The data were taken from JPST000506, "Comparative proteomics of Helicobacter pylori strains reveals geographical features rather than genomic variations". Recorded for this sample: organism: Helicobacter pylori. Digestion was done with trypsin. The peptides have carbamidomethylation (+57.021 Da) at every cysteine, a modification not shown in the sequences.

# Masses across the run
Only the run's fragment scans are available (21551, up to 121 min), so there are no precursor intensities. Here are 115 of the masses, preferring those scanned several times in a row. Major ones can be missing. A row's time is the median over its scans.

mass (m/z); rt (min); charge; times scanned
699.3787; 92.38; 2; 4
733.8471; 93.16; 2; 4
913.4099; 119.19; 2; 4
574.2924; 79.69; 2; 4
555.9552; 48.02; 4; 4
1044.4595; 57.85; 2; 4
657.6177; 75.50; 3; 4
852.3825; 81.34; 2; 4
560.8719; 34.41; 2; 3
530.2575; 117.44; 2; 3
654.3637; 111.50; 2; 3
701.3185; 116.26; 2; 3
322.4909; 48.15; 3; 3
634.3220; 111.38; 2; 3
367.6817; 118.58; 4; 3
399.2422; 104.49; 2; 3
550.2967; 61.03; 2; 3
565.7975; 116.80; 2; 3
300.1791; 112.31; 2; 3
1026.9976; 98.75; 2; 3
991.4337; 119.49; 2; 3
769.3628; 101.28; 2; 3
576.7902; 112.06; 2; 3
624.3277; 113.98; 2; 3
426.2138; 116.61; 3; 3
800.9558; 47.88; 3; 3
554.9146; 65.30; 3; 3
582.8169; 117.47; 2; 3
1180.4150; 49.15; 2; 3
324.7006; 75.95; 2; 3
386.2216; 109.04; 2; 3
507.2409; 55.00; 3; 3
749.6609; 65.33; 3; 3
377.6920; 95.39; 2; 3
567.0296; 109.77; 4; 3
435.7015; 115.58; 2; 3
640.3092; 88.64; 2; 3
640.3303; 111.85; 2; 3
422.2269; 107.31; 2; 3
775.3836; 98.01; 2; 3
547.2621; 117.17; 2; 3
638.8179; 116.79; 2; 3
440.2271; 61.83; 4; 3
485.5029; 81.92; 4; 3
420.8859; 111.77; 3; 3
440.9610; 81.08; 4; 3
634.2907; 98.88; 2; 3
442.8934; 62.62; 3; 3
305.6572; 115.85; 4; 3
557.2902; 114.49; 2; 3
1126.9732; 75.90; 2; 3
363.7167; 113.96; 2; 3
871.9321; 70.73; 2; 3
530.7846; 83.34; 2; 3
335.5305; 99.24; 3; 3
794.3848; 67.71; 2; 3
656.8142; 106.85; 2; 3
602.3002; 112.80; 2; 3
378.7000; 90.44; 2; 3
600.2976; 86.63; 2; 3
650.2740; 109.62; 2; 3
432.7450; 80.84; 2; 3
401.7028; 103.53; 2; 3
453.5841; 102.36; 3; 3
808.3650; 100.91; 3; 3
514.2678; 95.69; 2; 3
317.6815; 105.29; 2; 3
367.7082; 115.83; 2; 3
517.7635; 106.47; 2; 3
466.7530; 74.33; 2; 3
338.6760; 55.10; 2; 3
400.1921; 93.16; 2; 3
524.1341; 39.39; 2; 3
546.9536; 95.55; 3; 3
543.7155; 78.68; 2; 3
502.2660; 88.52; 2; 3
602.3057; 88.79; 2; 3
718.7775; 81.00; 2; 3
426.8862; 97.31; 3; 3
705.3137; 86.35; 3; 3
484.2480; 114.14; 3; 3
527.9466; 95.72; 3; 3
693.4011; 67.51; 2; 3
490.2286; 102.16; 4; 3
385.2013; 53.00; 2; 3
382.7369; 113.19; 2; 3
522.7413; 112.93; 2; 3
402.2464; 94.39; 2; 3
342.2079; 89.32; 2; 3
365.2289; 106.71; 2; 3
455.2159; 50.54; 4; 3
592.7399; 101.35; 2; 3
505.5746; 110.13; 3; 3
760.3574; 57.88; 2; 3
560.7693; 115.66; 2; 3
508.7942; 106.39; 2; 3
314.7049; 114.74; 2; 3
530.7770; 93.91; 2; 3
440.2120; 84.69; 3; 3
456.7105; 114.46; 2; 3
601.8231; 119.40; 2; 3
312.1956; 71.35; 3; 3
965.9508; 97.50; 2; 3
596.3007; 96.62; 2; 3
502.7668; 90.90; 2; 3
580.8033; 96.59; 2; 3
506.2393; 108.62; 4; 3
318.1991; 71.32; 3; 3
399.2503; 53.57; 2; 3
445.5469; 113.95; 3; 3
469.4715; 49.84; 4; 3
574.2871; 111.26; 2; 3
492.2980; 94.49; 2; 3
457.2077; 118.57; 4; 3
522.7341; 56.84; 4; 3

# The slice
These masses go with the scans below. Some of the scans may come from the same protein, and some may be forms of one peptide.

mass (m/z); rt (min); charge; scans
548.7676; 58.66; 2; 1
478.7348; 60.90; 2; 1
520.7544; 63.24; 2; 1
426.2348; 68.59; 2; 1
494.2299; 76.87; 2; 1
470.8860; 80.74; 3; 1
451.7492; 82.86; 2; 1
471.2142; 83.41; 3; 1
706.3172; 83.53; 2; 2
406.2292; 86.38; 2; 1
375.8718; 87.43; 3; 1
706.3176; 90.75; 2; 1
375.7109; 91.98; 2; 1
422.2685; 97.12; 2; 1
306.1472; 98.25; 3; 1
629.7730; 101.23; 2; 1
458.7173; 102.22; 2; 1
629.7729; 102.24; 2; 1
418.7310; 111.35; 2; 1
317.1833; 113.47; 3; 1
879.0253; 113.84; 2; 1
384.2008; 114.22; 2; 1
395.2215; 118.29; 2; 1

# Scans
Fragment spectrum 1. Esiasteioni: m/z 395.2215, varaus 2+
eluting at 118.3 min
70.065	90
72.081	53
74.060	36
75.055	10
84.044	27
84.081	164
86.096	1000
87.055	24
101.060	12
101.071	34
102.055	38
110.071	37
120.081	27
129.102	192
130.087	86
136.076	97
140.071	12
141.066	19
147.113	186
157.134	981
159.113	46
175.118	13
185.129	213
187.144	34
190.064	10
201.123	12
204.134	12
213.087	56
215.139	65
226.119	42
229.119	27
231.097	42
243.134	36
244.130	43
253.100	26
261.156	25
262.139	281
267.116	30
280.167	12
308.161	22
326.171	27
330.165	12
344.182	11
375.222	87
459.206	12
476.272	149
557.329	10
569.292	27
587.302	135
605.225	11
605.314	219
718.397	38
Peak assignments: y1 +K at 147.113, y2 +D at 262.139, y3 +L at 375.222, y4 +T at 476.272, y5 +E at 605.314, y6 +L at 718.397, b2 +AL at 185.129, y1-H2O at 129.102, y1-NH3 at 130.087, y2-H2O at 244.130, y5-H2O at 587.302, a2 at 157.134, internal TL-CO at 187.144, internal LD-CO at 201.123, internal ET-H2O at 213.087, internal TL at 215.139, internal LD at 229.119, internal ET at 231.097, internal LE at 243.134, internal LET-H2O at 326.171, internal TLD at 330.165, internal LET at 344.182, internal ETLD at 459.206, imm(T) at 74.060, imm(E-H2O) at 84.044, imm(K-NH3) at 84.081, imm(L/I) at 86.096, imm(E) at 102.055
Match: ALETLDK
Posterior probability: 0.99
Could also be: none
Protein: Tetratricopeptide repeat protein (RGC53_03055, A0AAW8XCG0)

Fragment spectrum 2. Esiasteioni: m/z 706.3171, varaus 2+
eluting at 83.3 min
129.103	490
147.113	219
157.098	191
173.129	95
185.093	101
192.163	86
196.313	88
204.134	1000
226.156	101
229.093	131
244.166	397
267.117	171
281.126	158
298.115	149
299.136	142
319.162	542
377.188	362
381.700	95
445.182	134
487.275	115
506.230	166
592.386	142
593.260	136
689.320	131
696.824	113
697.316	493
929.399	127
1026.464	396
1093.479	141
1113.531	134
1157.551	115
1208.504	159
Peak assignments: y1 +K at 147.113, y2 +G at 204.134, y3 +N[+0.9840] at 319.162, y9 at 1026.464, b2 +SP at 185.093, b3 +N at 299.136, b10 at 1093.479, b11 +N[+0.9840] at 1208.504, y1-H2O at 129.103, b3-H2O at 281.126, a2 at 157.098, p-H2O²⁺ at 697.316
Match: SPNSPHCAIEN[+0.9840]GK
Posterior probability: 0.99
Could also be: none
Protein: GMP synthase [glutamine-hydrolyzing] (guaA, O25165)

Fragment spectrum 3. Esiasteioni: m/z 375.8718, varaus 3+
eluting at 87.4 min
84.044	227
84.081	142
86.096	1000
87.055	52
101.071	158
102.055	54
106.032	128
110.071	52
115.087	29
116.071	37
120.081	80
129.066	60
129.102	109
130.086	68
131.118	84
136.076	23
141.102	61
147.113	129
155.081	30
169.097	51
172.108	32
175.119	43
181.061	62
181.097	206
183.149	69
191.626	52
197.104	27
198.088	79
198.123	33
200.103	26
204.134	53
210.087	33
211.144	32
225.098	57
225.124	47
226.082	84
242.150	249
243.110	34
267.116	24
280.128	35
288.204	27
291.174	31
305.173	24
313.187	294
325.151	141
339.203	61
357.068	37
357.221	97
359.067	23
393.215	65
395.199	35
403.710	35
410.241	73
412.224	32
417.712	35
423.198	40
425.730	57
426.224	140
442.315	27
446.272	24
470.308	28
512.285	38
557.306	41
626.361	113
Peak assignments: y1 +K at 147.113, y3 +HQ at 412.224, b3 +RLS at 357.221, b4 +L at 470.308, b7²⁺ +EDH at 426.224, y1-H2O at 129.102, y1-NH3 at 130.086, y3-NH3 at 395.199, b5-H2O²⁺ at 291.174, b7-NH3²⁺ at 417.712, a4 at 442.315, imm(E-H2O) at 84.044, imm(K-NH3) at 84.081, imm(L/I) at 86.096, imm(Q) at 101.071, imm(E) at 102.055, imm(H) at 110.071
Match: RLSLEDHQK
Posterior probability: 0.45
Could also be: something else, probability 0.55
Protein: Tetratricopeptide repeat protein (RGC53_03055, A0AAW8XCG0), if the peptide is right

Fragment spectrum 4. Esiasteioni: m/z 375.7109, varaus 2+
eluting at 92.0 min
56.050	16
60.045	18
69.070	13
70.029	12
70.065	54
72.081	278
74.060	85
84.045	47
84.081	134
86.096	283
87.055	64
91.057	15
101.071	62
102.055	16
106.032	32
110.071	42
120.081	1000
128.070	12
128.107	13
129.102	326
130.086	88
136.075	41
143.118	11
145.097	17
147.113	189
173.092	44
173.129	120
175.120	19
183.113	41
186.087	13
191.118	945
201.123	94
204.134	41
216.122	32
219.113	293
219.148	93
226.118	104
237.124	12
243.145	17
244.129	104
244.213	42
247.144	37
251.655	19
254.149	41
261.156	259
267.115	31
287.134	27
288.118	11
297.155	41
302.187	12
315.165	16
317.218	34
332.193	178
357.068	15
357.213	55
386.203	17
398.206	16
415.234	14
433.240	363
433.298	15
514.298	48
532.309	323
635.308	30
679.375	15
Peak assignments: y1 +K at 147.113, y2 +N at 261.156, y3 +A at 332.193, y4 +T at 433.240, y5 +V at 532.309, y6 +F at 679.375, b2 +AF at 219.113, y1-H2O at 129.102, y1-NH3 at 130.086, y2-H2O at 243.145, y2-NH3 at 244.129, y3-NH3 at 315.165, y4-H2O at 415.234, y5-H2O at 514.298, a2 at 191.118, internal TA-CO at 145.097, internal TA at 173.092, internal VT-CO at 173.129, internal VT-H2O at 183.113, internal AN at 186.087, internal VT at 201.123, internal FV-CO at 219.148, internal FV at 247.144, internal TAN at 287.134, internal VTAN at 386.203, imm(V) at 72.081, imm(T) at 74.060, imm(K-NH3) at 84.081, imm(N) at 87.055, imm(F) at 120.081
Match: AFVTANK
Posterior probability: 0.98
Could also be: none
Protein: Homoserine dehydrogenase (hom, P56429)

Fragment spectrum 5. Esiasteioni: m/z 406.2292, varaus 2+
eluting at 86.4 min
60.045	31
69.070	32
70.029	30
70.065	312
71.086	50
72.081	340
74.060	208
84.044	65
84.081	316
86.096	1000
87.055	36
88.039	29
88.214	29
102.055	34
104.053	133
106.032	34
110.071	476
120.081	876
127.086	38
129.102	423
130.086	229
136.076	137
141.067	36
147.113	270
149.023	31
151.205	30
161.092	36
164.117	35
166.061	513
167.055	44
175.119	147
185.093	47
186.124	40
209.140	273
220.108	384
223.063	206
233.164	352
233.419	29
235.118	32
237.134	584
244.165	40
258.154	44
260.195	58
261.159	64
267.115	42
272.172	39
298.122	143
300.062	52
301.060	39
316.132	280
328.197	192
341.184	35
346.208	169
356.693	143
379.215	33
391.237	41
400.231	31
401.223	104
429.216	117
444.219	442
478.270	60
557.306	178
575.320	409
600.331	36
Peak assignments: y1 +K at 147.113, y2 +I at 260.195, y3 +M at 391.237, y4 +S at 478.270, y5 +P at 575.320, y6²⁺ +H at 356.693, b2 +VH at 237.134, y1-H2O at 129.102, y1-NH3 at 130.086, y5-H2O at 557.306, a2 at 209.140, internal PS at 185.093, internal HP at 235.118, internal PSM-H2O at 298.122, internal PSM at 316.132, internal PSMI at 429.216, imm(S) at 60.045, imm(P) at 70.065, imm(V) at 72.081, imm(K-NH3) at 84.081, imm(L/I) at 86.096, imm(M) at 104.053, imm(H) at 110.071
Match: VHPSMIK
Posterior probability: 0.99
Could also be: none
Protein: Homoserine dehydrogenase (hom, P56429)

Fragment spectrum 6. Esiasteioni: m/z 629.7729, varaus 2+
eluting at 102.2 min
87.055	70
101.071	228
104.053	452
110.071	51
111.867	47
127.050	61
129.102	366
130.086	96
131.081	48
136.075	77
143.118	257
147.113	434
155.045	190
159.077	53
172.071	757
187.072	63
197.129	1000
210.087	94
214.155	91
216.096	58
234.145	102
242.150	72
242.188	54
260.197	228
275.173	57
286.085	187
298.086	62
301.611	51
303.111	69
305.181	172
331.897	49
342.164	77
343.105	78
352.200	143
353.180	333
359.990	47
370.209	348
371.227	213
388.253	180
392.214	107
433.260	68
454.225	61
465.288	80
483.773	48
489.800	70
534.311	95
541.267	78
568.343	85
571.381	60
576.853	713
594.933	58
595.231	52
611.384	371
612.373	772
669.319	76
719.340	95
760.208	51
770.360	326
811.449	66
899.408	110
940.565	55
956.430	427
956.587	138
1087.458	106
Peak assignments: y1 +K at 147.113, y2 +S at 234.145, y3 +A at 305.181, y4 +S at 392.214, y6 +NY at 669.319, y7 +T at 770.360, y8 +Q[+0.9840] at 899.408, y9 +G at 956.430, y10 +M at 1087.458, b2 +GN at 172.071, b3 +M at 303.111, y1-H2O at 129.102, y1-NH3 at 130.086, b2-NH3 at 155.045, b3-NH3 at 286.085, b4-NH3 at 343.105, imm(N) at 87.055, imm(M) at 104.053, imm(Y) at 136.075
Match: GNMGQ[+0.9840]TNYSASK
Posterior probability: 0.98
Could also be: none
Protein: 3-oxoacyl-[acyl-carrier-protein] reductase (B0X56_05405, A0ABD6QWJ9)

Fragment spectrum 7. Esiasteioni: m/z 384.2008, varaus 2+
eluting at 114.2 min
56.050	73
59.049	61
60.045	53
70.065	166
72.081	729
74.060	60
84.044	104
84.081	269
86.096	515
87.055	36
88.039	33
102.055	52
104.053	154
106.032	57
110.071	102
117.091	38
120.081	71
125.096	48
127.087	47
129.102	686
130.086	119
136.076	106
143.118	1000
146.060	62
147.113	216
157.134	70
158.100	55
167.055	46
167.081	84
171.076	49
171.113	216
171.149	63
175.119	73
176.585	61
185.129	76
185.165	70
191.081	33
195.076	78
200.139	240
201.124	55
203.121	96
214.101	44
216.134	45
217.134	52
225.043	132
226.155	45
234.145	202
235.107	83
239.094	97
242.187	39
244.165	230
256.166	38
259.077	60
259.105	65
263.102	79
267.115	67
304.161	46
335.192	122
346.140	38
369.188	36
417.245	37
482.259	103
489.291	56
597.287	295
Peak assignments: y1 +K at 147.113, y2 +S at 234.145, y3 +T at 335.192, y4 +F at 482.259, y5 +D at 597.287, b2 +AV at 171.113, y1-H2O at 129.102, y1-NH3 at 130.086, y2-H2O at 216.134, a2 at 143.118, imm(S) at 60.045, imm(V) at 72.081, imm(T) at 74.060, imm(K-NH3) at 84.081, imm(D) at 88.039, imm(F) at 120.081
Match: AVDFTSK
Posterior probability: 0.90
Could also be: none
Protein: Diacylglycerol kinase (F7218_07380, A0A7K1P1T0)

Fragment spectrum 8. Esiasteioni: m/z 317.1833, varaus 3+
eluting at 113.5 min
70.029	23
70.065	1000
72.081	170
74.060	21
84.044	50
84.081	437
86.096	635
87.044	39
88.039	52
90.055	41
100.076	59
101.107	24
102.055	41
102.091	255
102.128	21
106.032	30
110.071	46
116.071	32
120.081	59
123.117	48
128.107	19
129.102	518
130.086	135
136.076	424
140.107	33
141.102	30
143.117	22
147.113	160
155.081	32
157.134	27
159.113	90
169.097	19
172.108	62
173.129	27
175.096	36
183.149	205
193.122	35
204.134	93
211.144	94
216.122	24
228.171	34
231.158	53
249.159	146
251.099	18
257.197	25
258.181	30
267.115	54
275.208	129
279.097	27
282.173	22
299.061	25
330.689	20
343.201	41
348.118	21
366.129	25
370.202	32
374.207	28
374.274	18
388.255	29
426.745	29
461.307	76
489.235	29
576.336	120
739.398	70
Peak assignments: y1 +K at 147.113, y1²⁺ at 74.060, y2 +K at 275.208, y3 +V at 374.274, y4 +S at 461.307, y4²⁺ at 231.158, y5 +D at 576.336, y6 +Y at 739.398, y6²⁺ at 370.202, y7²⁺ +L at 426.745, b2 +PL at 211.144, b3 +Y at 374.207, b4 +D at 489.235, y1-H2O at 129.102, y1-NH3 at 130.086, y2-H2O at 257.197, y2-NH3 at 258.181, a2 at 183.149, internal VK at 228.171, internal YD at 279.097, internal YDS-H2O at 348.118, internal YDS at 366.129, imm(P) at 70.065, imm(V) at 72.081, imm(K-NH3) at 84.081, imm(L/I) at 86.096, imm(D) at 88.039, imm(K) at 101.107, imm(Y) at 136.076
Match: PLYDSVKK
Posterior probability: 0.99
Could also be: none
Protein: a variant or close relative of Enoyl-[acyl-carrier-protein] reductase [NADH] FabI (fabI, O24990)

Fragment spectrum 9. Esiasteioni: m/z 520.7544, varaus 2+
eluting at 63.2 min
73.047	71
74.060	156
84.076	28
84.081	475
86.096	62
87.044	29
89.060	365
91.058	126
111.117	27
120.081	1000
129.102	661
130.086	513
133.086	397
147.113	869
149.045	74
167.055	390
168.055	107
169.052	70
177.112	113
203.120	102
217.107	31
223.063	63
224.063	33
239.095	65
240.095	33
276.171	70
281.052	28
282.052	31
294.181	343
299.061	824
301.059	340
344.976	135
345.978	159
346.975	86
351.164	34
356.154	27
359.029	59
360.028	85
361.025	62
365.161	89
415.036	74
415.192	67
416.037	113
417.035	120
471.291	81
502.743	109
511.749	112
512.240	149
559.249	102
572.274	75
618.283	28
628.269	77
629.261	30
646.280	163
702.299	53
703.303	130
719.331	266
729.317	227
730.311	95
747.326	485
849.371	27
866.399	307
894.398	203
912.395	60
Peak assignments: y1 +K at 147.113, y2 +F at 294.181, b3 +REE at 415.192, b5 +SG at 559.249, b6 +S at 646.280, b7 +T at 747.326, b8 +F at 894.398, y1-H2O at 129.102, y1-NH3 at 130.086, y2-H2O at 276.171, y8-H2O at 866.399, b6-H2O at 628.269, b6-NH3 at 629.261, b7-H2O at 729.317, b7-NH3 at 730.311, b7-H2O²⁺ at 365.161, a6 at 618.283, a7 at 719.331, p-H2O²⁺ at 511.749, p-NH3²⁺ at 512.240, imm(T) at 74.060, imm(K-NH3) at 84.081, imm(F) at 120.081
Match: REESGSTFK
Posterior probability: 0.99
Could also be: none
Protein: Flagellar hook-basal body complex protein FliE (fliE, P67708)

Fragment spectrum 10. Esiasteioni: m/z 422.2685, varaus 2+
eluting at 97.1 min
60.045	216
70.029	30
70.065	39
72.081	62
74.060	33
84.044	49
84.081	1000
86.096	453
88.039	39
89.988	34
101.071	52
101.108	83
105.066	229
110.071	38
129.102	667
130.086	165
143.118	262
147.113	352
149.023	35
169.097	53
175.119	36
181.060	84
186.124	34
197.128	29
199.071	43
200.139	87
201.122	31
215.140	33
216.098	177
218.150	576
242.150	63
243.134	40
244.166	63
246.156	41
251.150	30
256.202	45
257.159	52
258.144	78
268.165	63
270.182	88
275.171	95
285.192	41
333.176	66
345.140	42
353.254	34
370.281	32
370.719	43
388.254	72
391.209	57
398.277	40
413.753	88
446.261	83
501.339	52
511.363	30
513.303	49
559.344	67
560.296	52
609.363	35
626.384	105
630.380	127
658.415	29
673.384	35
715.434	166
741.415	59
Peak assignments: y1 +K at 147.113, y2 +A at 218.150, y3 +D at 333.176, y4 +L at 446.261, y5 +I at 559.344, y6 +V at 658.415, y7 +G at 715.434, b2 +KG at 186.124, b3 +V at 285.192, b4 +I at 398.277, b5 +L at 511.363, b6 +D at 626.384, y1-H2O at 129.102, y1-NH3 at 130.086, y2-H2O at 200.139, y2-NH3 at 201.122, b2-NH3 at 169.097, b3-NH3 at 268.165, b6-NH3 at 609.363, a1 at 101.108, a4 at 370.281, p-NH3²⁺ at 413.753, internal GVI at 270.182, imm(V) at 72.081, imm(K-NH3) at 84.081, imm(L/I) at 86.096, imm(D) at 88.039
Match: KGVILDAK
Posterior probability: 0.99
Could also be: none
Protein: a variant or close relative of D-2-hydroxyacid dehydrogenase (F7218_01880, A0A7K1NYY7)

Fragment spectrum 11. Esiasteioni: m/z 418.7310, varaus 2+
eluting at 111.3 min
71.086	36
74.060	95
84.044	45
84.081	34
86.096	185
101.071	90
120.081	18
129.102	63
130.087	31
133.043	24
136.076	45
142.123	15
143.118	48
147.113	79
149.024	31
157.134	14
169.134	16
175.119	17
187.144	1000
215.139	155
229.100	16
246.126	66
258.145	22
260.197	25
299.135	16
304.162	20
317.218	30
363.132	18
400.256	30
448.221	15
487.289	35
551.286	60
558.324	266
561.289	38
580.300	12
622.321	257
Peak assignments: y1 +K at 147.113, y2 +L at 260.197, y3 +G at 317.218, y5 +SM[+15.9949] at 551.286, y6 +A at 622.321, b2 +TL at 215.139, y1-H2O at 129.102, y1-NH3 at 130.087, y4-CH4SO at 400.256, y5-CH4SO at 487.289, y6-CH4SO at 558.324, a1 at 74.060, a2 at 187.144, internal ASM[+15.9949]G at 363.132, imm(K-NH3) at 84.081, imm(L/I) at 86.096
Match: TLASM[+15.9949]GLK
Posterior probability: 0.99
Could also be: none
Protein: 3-oxoacyl-[acyl-carrier-protein] reductase (B0X56_05405, A0ABD6QWJ9)

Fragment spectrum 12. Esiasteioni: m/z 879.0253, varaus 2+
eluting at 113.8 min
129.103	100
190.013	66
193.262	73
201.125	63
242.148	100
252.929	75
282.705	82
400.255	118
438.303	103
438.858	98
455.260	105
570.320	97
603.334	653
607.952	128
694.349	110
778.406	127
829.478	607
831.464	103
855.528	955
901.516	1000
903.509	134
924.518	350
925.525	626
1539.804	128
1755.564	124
Peak assignments: none made
Match: no peptide assigned

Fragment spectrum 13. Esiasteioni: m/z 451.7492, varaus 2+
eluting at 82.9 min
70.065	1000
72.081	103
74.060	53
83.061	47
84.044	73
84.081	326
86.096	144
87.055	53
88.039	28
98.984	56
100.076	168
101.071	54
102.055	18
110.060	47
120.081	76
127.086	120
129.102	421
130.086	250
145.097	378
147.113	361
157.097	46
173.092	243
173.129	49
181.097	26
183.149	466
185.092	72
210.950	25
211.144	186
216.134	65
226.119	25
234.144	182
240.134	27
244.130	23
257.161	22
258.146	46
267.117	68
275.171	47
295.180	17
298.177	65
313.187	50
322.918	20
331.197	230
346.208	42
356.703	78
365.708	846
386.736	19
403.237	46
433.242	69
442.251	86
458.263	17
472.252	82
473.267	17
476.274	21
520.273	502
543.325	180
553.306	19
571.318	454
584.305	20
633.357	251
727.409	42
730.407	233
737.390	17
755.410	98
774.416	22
Peak assignments: y1 +K at 147.113, y2 +Q at 275.171, y3 +A at 346.208, y4 +S at 433.242, y5 +S at 520.273, y6 +L at 633.357, y7 +P at 730.407, y7²⁺ at 365.708, b2 +AT at 173.092, y1-H2O at 129.102, y1-NH3 at 130.086, y2-H2O at 257.161, y2-NH3 at 258.146, y7-H2O²⁺ at 356.703, a2 at 145.097, internal PL-CO at 183.149, internal PL at 211.144, internal PLS at 298.177, internal PLSSAQ at 584.305, imm(P) at 70.065, imm(T) at 74.060, imm(Q-NH3) at 84.044, imm(K-NH3) at 84.081, imm(L/I) at 86.096, imm(Q) at 101.071
Match: ATPLSSAQK
Posterior probability: 0.95
Could also be: none
Protein: Alpha/beta hydrolase (EC547_00280, A0AB37V2P7)

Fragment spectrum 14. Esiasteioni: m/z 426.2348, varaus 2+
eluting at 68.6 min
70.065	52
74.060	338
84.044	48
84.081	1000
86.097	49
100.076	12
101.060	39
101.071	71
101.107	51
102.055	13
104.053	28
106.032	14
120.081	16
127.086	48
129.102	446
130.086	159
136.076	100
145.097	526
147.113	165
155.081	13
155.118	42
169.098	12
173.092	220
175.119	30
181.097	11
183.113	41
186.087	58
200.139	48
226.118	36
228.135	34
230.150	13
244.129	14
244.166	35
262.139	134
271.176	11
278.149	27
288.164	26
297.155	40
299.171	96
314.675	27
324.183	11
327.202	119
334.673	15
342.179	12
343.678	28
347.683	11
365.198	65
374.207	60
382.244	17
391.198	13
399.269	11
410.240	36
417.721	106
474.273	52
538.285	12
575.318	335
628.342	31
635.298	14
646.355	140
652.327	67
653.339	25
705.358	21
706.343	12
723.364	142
Peak assignments: y1 +K at 147.113, y2 +D at 262.139, y4 +LY at 538.285, y5 +N at 652.327, y6 +A at 723.364, b2 +KA at 200.139, b6 at 705.358, y1-H2O at 129.102, y1-NH3 at 130.086, y2-H2O at 244.129, y5-NH3 at 635.298, y6-NH3 at 706.343, b2-NH3 at 183.113, b3-NH3 at 297.155, b4-NH3 at 410.240, a1 at 101.107, p-NH3²⁺ at 417.721, internal ANL at 299.171, internal NLY at 391.198, imm(K-NH3) at 84.081, imm(L/I) at 86.097, imm(Y) at 136.076
Match: KANLYDK
Posterior probability: 0.98
Could also be: none
Protein: GMP synthase [glutamine-hydrolyzing] (guaA, O25165)

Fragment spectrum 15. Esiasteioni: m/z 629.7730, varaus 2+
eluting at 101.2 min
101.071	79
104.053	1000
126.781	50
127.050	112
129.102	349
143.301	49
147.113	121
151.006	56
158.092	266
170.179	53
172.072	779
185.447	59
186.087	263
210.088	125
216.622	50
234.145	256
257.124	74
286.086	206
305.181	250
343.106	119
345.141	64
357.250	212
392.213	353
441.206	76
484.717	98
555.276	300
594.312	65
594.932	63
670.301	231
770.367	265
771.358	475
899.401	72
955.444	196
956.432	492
The same precursor as scan 6. A modification may sit on another residue here, which would move the fragments between the two sites. The peaks in common include that scan's b2, y1, y2, y3, y4, y8 and y9.
Peak assignments: y1 +K at 147.113, y2 +S at 234.145, y3 +A at 305.181, y4 +S at 392.213, y5 +Y at 555.276, y6 +N[+0.9840] at 670.301, y7 +T at 771.358, y8 +Q at 899.401, y9 +G at 956.432, b2 +GN at 172.072, y1-H2O at 129.102, y8-H2O²⁺ at 441.206, b3-NH3 at 286.086, b4-NH3 at 343.106, internal GQ-CO at 158.092, internal GQ at 186.087, internal QTN[+0.9840] at 345.141, imm(Q) at 101.071, imm(M) at 104.053
Match: GNMGQTN[+0.9840]YSASK
Posterior probability: 0.95
Could also be: none
Protein: 3-oxoacyl-[acyl-carrier-protein] reductase (B0X56_05405, A0ABD6QWJ9)

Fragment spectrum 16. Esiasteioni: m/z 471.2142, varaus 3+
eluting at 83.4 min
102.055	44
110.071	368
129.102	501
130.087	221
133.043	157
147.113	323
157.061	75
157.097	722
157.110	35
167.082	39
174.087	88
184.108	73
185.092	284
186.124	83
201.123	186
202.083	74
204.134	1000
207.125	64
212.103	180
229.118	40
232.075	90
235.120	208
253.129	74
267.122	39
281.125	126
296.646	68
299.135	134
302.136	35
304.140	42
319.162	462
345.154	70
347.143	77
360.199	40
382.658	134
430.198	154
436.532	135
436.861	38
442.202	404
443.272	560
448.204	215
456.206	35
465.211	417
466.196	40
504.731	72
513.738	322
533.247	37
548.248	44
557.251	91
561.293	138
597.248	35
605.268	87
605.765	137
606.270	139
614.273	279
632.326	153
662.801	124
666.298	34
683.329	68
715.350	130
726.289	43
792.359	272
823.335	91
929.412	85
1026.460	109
The same neutral mass as scan 2, at another charge and at about the same time. Shared peaks include scan 2's b2, b3, y1, y2, y3 and y9.
Peak assignments: y1 +K at 147.113, y2 +G at 204.134, y3 +N[+0.9840] at 319.162, y4 +E at 448.204, y5 +I at 561.293, y6 +A at 632.326, y7 +C at 792.359, y8 +H at 929.412, y8²⁺ at 465.211, y9 +P at 1026.460, y9²⁺ at 513.738, y10²⁺ +S at 557.251, y11²⁺ +N at 614.273, y12²⁺ +P at 662.801, y12³⁺ at 442.202, b2 +SP at 185.092, b3 +N at 299.135, y1-H2O at 129.102, y1-NH3 at 130.087, y2-H2O at 186.124, y3-NH3 at 302.136, y4-H2O at 430.198, y8-H2O²⁺ at 456.206, y9-H2O²⁺ at 504.731, y10-H2O²⁺ at 548.248, y11-H2O²⁺ at 605.268, y11-NH3²⁺ at 605.765, b2-H2O at 167.082, b3-H2O at 281.125, b5-NH3 at 466.196, a2 at 157.097, internal NS-CO at 174.087, internal PN-CO at 184.108, internal NS at 202.083, internal PH-CO at 207.125, internal PN at 212.103, internal CA at 232.075, internal PH at 235.120, internal PNSPH at 533.247, imm(E) at 102.055, imm(H) at 110.071, imm(C(cam)) at 133.043, y11-NH3²⁺+i at 606.270
Match: SPNSPHCAIEN[+0.9840]GK
Posterior probability: 0.99
Could also be: none
Protein: GMP synthase [glutamine-hydrolyzing] (guaA, O25165)

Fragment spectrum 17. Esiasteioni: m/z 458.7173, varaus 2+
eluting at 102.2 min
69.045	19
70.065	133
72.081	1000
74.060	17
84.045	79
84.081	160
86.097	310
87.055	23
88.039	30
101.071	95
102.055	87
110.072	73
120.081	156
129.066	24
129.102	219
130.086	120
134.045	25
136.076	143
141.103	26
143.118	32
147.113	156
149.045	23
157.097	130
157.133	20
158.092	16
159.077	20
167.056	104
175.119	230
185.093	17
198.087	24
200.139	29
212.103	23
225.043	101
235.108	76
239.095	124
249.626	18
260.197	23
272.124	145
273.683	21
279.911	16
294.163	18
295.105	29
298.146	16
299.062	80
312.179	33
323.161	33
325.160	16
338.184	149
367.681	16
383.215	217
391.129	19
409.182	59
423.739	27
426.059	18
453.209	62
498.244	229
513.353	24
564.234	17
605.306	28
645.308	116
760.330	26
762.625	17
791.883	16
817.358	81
Peak assignments: y1 +R at 175.119, y2 +H at 312.179, y3 +A at 383.215, y4 +N[+0.9840] at 498.244, y4²⁺ at 249.626, y5 +F at 645.308, y5²⁺ at 323.161, y6 +D at 760.330, y7 +G at 817.358, y7²⁺ at 409.182, b2 +VG at 157.097, b3 +D at 272.124, y1-NH3 at 158.092, a2 at 129.102, imm(V) at 72.081, imm(D) at 88.039, imm(H) at 110.072, imm(F) at 120.081
Match: VGDFN[+0.9840]AHR
Posterior probability: 0.99
Could also be: none
Protein: Large ribosomal subunit protein bL17 (rplQ, P56042)

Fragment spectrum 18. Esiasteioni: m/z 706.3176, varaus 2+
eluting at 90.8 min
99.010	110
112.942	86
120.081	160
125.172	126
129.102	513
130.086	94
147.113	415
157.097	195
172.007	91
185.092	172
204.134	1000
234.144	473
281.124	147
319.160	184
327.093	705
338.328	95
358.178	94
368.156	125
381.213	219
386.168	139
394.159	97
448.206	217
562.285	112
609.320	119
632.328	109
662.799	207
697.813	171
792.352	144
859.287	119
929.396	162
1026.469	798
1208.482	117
The same neutral mass as scan 16, in a different charge state, but 7 min later. Shared peaks include that scan's y1, y2, y3, y4, y6, y7, y9 and y12²⁺.
Peak assignments: y1 +K at 147.113, y2 +G at 204.134, y3 +N[+0.9840] at 319.160, y4 +E at 448.206, y6 +AI at 632.328, y7 +C at 792.352, y9 +PH at 1026.469, y12²⁺ +PNS at 662.799, b2 +SP at 185.092, b4 +NS at 386.168, b11 at 1208.482, y1-H2O at 129.102, y1-NH3 at 130.086, b3-H2O at 281.124, b4-H2O at 368.156, a2 at 157.097, p-NH3²⁺ at 697.813
Match: SPNSPHCAIEN[+0.9840]GK
Posterior probability: 0.99
Could also be: none
Protein: GMP synthase [glutamine-hydrolyzing] (guaA, O25165)

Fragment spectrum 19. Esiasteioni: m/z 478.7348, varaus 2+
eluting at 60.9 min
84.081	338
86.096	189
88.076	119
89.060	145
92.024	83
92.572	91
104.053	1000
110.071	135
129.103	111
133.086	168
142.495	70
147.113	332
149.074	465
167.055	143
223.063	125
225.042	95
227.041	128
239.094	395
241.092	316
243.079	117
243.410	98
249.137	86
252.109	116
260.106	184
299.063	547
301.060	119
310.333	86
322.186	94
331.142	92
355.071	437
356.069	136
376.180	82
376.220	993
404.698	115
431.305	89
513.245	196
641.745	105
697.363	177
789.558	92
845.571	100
Peak assignments: y1 +K at 147.113, y3 +ND at 376.180, y4 +H at 513.245, y6 +AI at 697.363, b2 +MQ at 260.106, b3 +A at 331.142, y1-H2O at 129.103, y7-NH3²⁺ at 404.698, b2-NH3 at 243.079, internal AIH at 322.186, imm(K-NH3) at 84.081, imm(L/I) at 86.096, imm(M) at 104.053, imm(H) at 110.071
Match: MQAIHNDK
Posterior probability: 0.70
Could also be: something else, probability 0.30
Protein: Flagellar hook-basal body complex protein FliE (fliE, P67708), if the peptide is right

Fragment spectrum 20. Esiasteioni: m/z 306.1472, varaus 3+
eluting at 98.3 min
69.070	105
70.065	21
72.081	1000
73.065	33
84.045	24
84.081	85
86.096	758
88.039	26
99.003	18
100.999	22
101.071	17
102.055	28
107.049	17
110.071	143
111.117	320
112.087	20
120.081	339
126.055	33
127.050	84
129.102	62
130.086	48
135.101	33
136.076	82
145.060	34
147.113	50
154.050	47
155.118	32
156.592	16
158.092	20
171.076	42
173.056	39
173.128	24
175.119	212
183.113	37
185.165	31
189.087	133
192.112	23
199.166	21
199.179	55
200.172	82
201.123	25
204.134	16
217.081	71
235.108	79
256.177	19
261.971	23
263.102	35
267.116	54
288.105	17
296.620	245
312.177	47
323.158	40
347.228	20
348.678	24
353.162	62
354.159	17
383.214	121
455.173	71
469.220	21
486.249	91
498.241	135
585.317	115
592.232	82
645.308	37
The same neutral mass as scan 17, at another charge, but 4 min earlier. The peaks in common include scan 17's y1, y2, y3, y4, y5 and y5²⁺.
Peak assignments: y1 +R at 175.119, y2 +H at 312.177, y2²⁺ at 156.592, y3 +A at 383.214, y3²⁺ at 192.112, y4 +N[+0.9840] at 498.241, y5 +F at 645.308, y5²⁺ at 323.158, y1-NH3 at 158.092, a2 at 129.102, imm(V) at 72.081, imm(D) at 88.039, imm(H) at 110.071, imm(R-NH3) at 112.087, imm(F) at 120.081
Match: VGDFN[+0.9840]AHR
Posterior probability: 0.70
Could also be: something else, probability 0.30
Protein: Large ribosomal subunit protein bL17 (rplQ, P56042), if the peptide is right

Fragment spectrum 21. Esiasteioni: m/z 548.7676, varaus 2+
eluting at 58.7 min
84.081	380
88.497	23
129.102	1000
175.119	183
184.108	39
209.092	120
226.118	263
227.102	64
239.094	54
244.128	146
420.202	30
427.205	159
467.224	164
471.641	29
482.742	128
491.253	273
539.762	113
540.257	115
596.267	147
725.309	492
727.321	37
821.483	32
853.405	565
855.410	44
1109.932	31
Peak assignments: y1 +R at 175.119, y3 +YE at 467.224, y4 +E at 596.267, y5 +E at 725.309, y6 +K at 853.405, y6²⁺ at 427.205, y7²⁺ +K at 491.253, b2 +DK at 244.128, y7-NH3²⁺ at 482.742, b2-H2O at 226.118, b2-NH3 at 227.102, p-H2O²⁺ at 539.762, p-NH3²⁺ at 540.257, imm(K-NH3) at 84.081
Match: DKKEEYER
Posterior probability: 0.99
Could also be: none
Protein: D-2-hydroxyacid dehydrogenase (F7218_01880, A0A7K1NYY7)

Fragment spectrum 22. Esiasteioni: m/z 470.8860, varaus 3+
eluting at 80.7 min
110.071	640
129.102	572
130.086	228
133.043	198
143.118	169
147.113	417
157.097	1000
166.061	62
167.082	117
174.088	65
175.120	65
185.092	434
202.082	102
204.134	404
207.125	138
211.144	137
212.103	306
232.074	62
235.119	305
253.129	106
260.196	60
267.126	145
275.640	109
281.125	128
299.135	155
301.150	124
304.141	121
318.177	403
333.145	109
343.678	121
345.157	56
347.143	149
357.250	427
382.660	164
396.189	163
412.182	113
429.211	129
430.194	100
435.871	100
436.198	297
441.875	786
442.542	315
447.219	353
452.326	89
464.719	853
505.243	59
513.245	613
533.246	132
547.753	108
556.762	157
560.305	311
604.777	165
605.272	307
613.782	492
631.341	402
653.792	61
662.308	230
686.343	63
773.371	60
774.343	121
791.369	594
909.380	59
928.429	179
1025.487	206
Relative to scan 2, this peptide measures about 0.98 Da lighter. Recurring here: scan 2's b2, b3, y1 and y2. Moved by the same mass: that scan's y3 to 318.177, y9 to 1025.487.
Peak assignments: y1 +K at 147.113, y2 +G at 204.134, y3 +N at 318.177, y4 +E at 447.219, y5 +I at 560.305, y6 +A at 631.341, y7 +C at 791.369, y7²⁺ at 396.189, y8 +H at 928.429, y8²⁺ at 464.719, y9 +P at 1025.487, y9²⁺ at 513.245, y10²⁺ +S at 556.762, y11²⁺ +N at 613.782, y12²⁺ +P at 662.308, y12³⁺ at 441.875, b2 +SP at 185.092, b3 +N at 299.135, y1-H2O at 129.102, y1-NH3 at 130.086, y3-NH3 at 301.150, y4-H2O at 429.211, y4-NH3 at 430.194, y7-NH3 at 774.343, y10-H2O²⁺ at 547.753, y11-H2O²⁺ at 604.777, y11-NH3²⁺ at 605.272, y12-NH3²⁺ at 653.792, b2-H2O at 167.082, b3-H2O at 281.125, a2 at 157.097, internal NS-CO at 174.088, internal NS at 202.082, internal PH-CO at 207.125, internal PN at 212.103, internal CA at 232.074, internal PH at 235.119, internal CAI at 345.157, internal PNSPH at 533.246, imm(H) at 110.071, imm(C(cam)) at 133.043
Match: SPNSPHCAIENGK
Posterior probability: 0.99
Could also be: none
Protein: GMP synthase [glutamine-hydrolyzing] (guaA, O25165)

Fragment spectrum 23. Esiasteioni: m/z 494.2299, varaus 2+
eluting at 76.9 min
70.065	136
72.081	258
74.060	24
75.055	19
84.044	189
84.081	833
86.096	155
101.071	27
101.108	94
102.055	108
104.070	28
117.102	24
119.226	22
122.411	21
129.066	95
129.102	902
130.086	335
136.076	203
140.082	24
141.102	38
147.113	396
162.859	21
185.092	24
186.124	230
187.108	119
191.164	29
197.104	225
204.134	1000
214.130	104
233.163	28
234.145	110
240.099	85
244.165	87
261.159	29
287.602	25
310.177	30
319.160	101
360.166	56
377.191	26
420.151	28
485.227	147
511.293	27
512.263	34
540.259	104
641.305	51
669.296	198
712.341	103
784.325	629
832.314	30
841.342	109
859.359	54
Peak assignments: y1 +K at 147.113, y2 +G at 204.134, y3 +N[+0.9840] at 319.160, b2 +GR at 214.130, b3 +Y at 377.191, b4 +Y at 540.259, b5 +E at 669.296, b6 +N[+0.9840] at 784.325, b7 +G at 841.342, y1-H2O at 129.102, y1-NH3 at 130.086, y2-H2O at 186.124, y2-NH3 at 187.108, b2-NH3 at 197.104, b3-NH3 at 360.166, a4 at 512.263, a5 at 641.305, p-H2O²⁺ at 485.227, imm(E-H2O) at 84.044, imm(K-NH3) at 84.081, imm(K) at 101.108, imm(E) at 102.055, imm(Y) at 136.076
Match: GRYYEN[+0.9840]GK
Posterior probability: 0.99
Could also be: none
Protein: Saccharopine dehydrogenase family protein (HG562_07480, A0AAE7PD45)

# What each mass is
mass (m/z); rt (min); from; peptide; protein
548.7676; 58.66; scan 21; DKKEEYER; D-2-hydroxyacid dehydrogenase (A0A7K1NYY7)
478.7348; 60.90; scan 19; MQAIHNDK (uncertain); fliE, if the peptide is right
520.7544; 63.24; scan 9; REESGSTFK; fliE
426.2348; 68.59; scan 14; KANLYDK; guaA
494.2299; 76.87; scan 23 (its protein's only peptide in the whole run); GRYYEN[+0.9840]GK; Saccharopine dehydrogenase family protein (A0AAE7PD45) (rests on one peptide)
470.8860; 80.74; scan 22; SPNSPHCAIENGK; guaA
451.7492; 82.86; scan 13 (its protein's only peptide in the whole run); ATPLSSAQK; Alpha/beta hydrolase (A0AB37V2P7) (rests on one peptide)
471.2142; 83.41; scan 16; SPNSPHCAIEN[+0.9840]GK; guaA
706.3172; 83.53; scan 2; SPNSPHCAIEN[+0.9840]GK; guaA
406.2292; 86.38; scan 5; VHPSMIK; hom
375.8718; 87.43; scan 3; RLSLEDHQK (only a guess); Tetratricopeptide repeat protein (A0AAW8XCG0), if the peptide is right
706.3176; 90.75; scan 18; SPNSPHCAIEN[+0.9840]GK; guaA
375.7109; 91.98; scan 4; AFVTANK; hom
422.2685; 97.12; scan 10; KGVILDAK; a variant or close relative of D-2-hydroxyacid dehydrogenase (A0A7K1NYY7)
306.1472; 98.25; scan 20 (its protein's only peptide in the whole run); VGDFN[+0.9840]AHR (uncertain); rplQ, if the peptide is right (rests on one peptide)
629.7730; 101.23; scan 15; GNMGQTN[+0.9840]YSASK; 3-oxoacyl-[acyl-carrier-protein] reductase (A0ABD6QWJ9)
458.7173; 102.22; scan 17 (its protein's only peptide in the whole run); VGDFN[+0.9840]AHR; rplQ (rests on one peptide)
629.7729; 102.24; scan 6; GNMGQ[+0.9840]TNYSASK; 3-oxoacyl-[acyl-carrier-protein] reductase (A0ABD6QWJ9)
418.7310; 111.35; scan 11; TLASM[+15.9949]GLK; 3-oxoacyl-[acyl-carrier-protein] reductase (A0ABD6QWJ9)
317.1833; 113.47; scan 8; PLYDSVKK; a variant or close relative of fabI
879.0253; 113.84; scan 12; unlabelled; -
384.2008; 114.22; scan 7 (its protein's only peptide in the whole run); AVDFTSK; Diacylglycerol kinase (A0A7K1P1T0) (rests on one peptide)
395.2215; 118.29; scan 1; ALETLDK; Tetratricopeptide repeat protein (A0AAW8XCG0)

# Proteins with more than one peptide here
- Scans 2, 14, 16, 18 and 22: 2 peptides of GMP synthase [glutamine-hydrolyzing] (guaA, O25165). These scans cover residues 144-156 and 420-426 of its 508 residues.
- Scans 4 and 5: 2 peptides of Homoserine dehydrogenase (hom, P56429). These scans cover residues 97-103 and 259-265 of its 421 residues.
- Scans 6, 11 and 15: 2 peptides of 3-oxoacyl-[acyl-carrier-protein] reductase (B0X56_05405, A0ABD6QWJ9). These scans cover residues 24-31 and 148-159 of its 247 residues.
- Scans 10 and 21: 2 peptides of D-2-hydroxyacid dehydrogenase (F7218_01880, A0A7K1NYY7) or of its close relatives.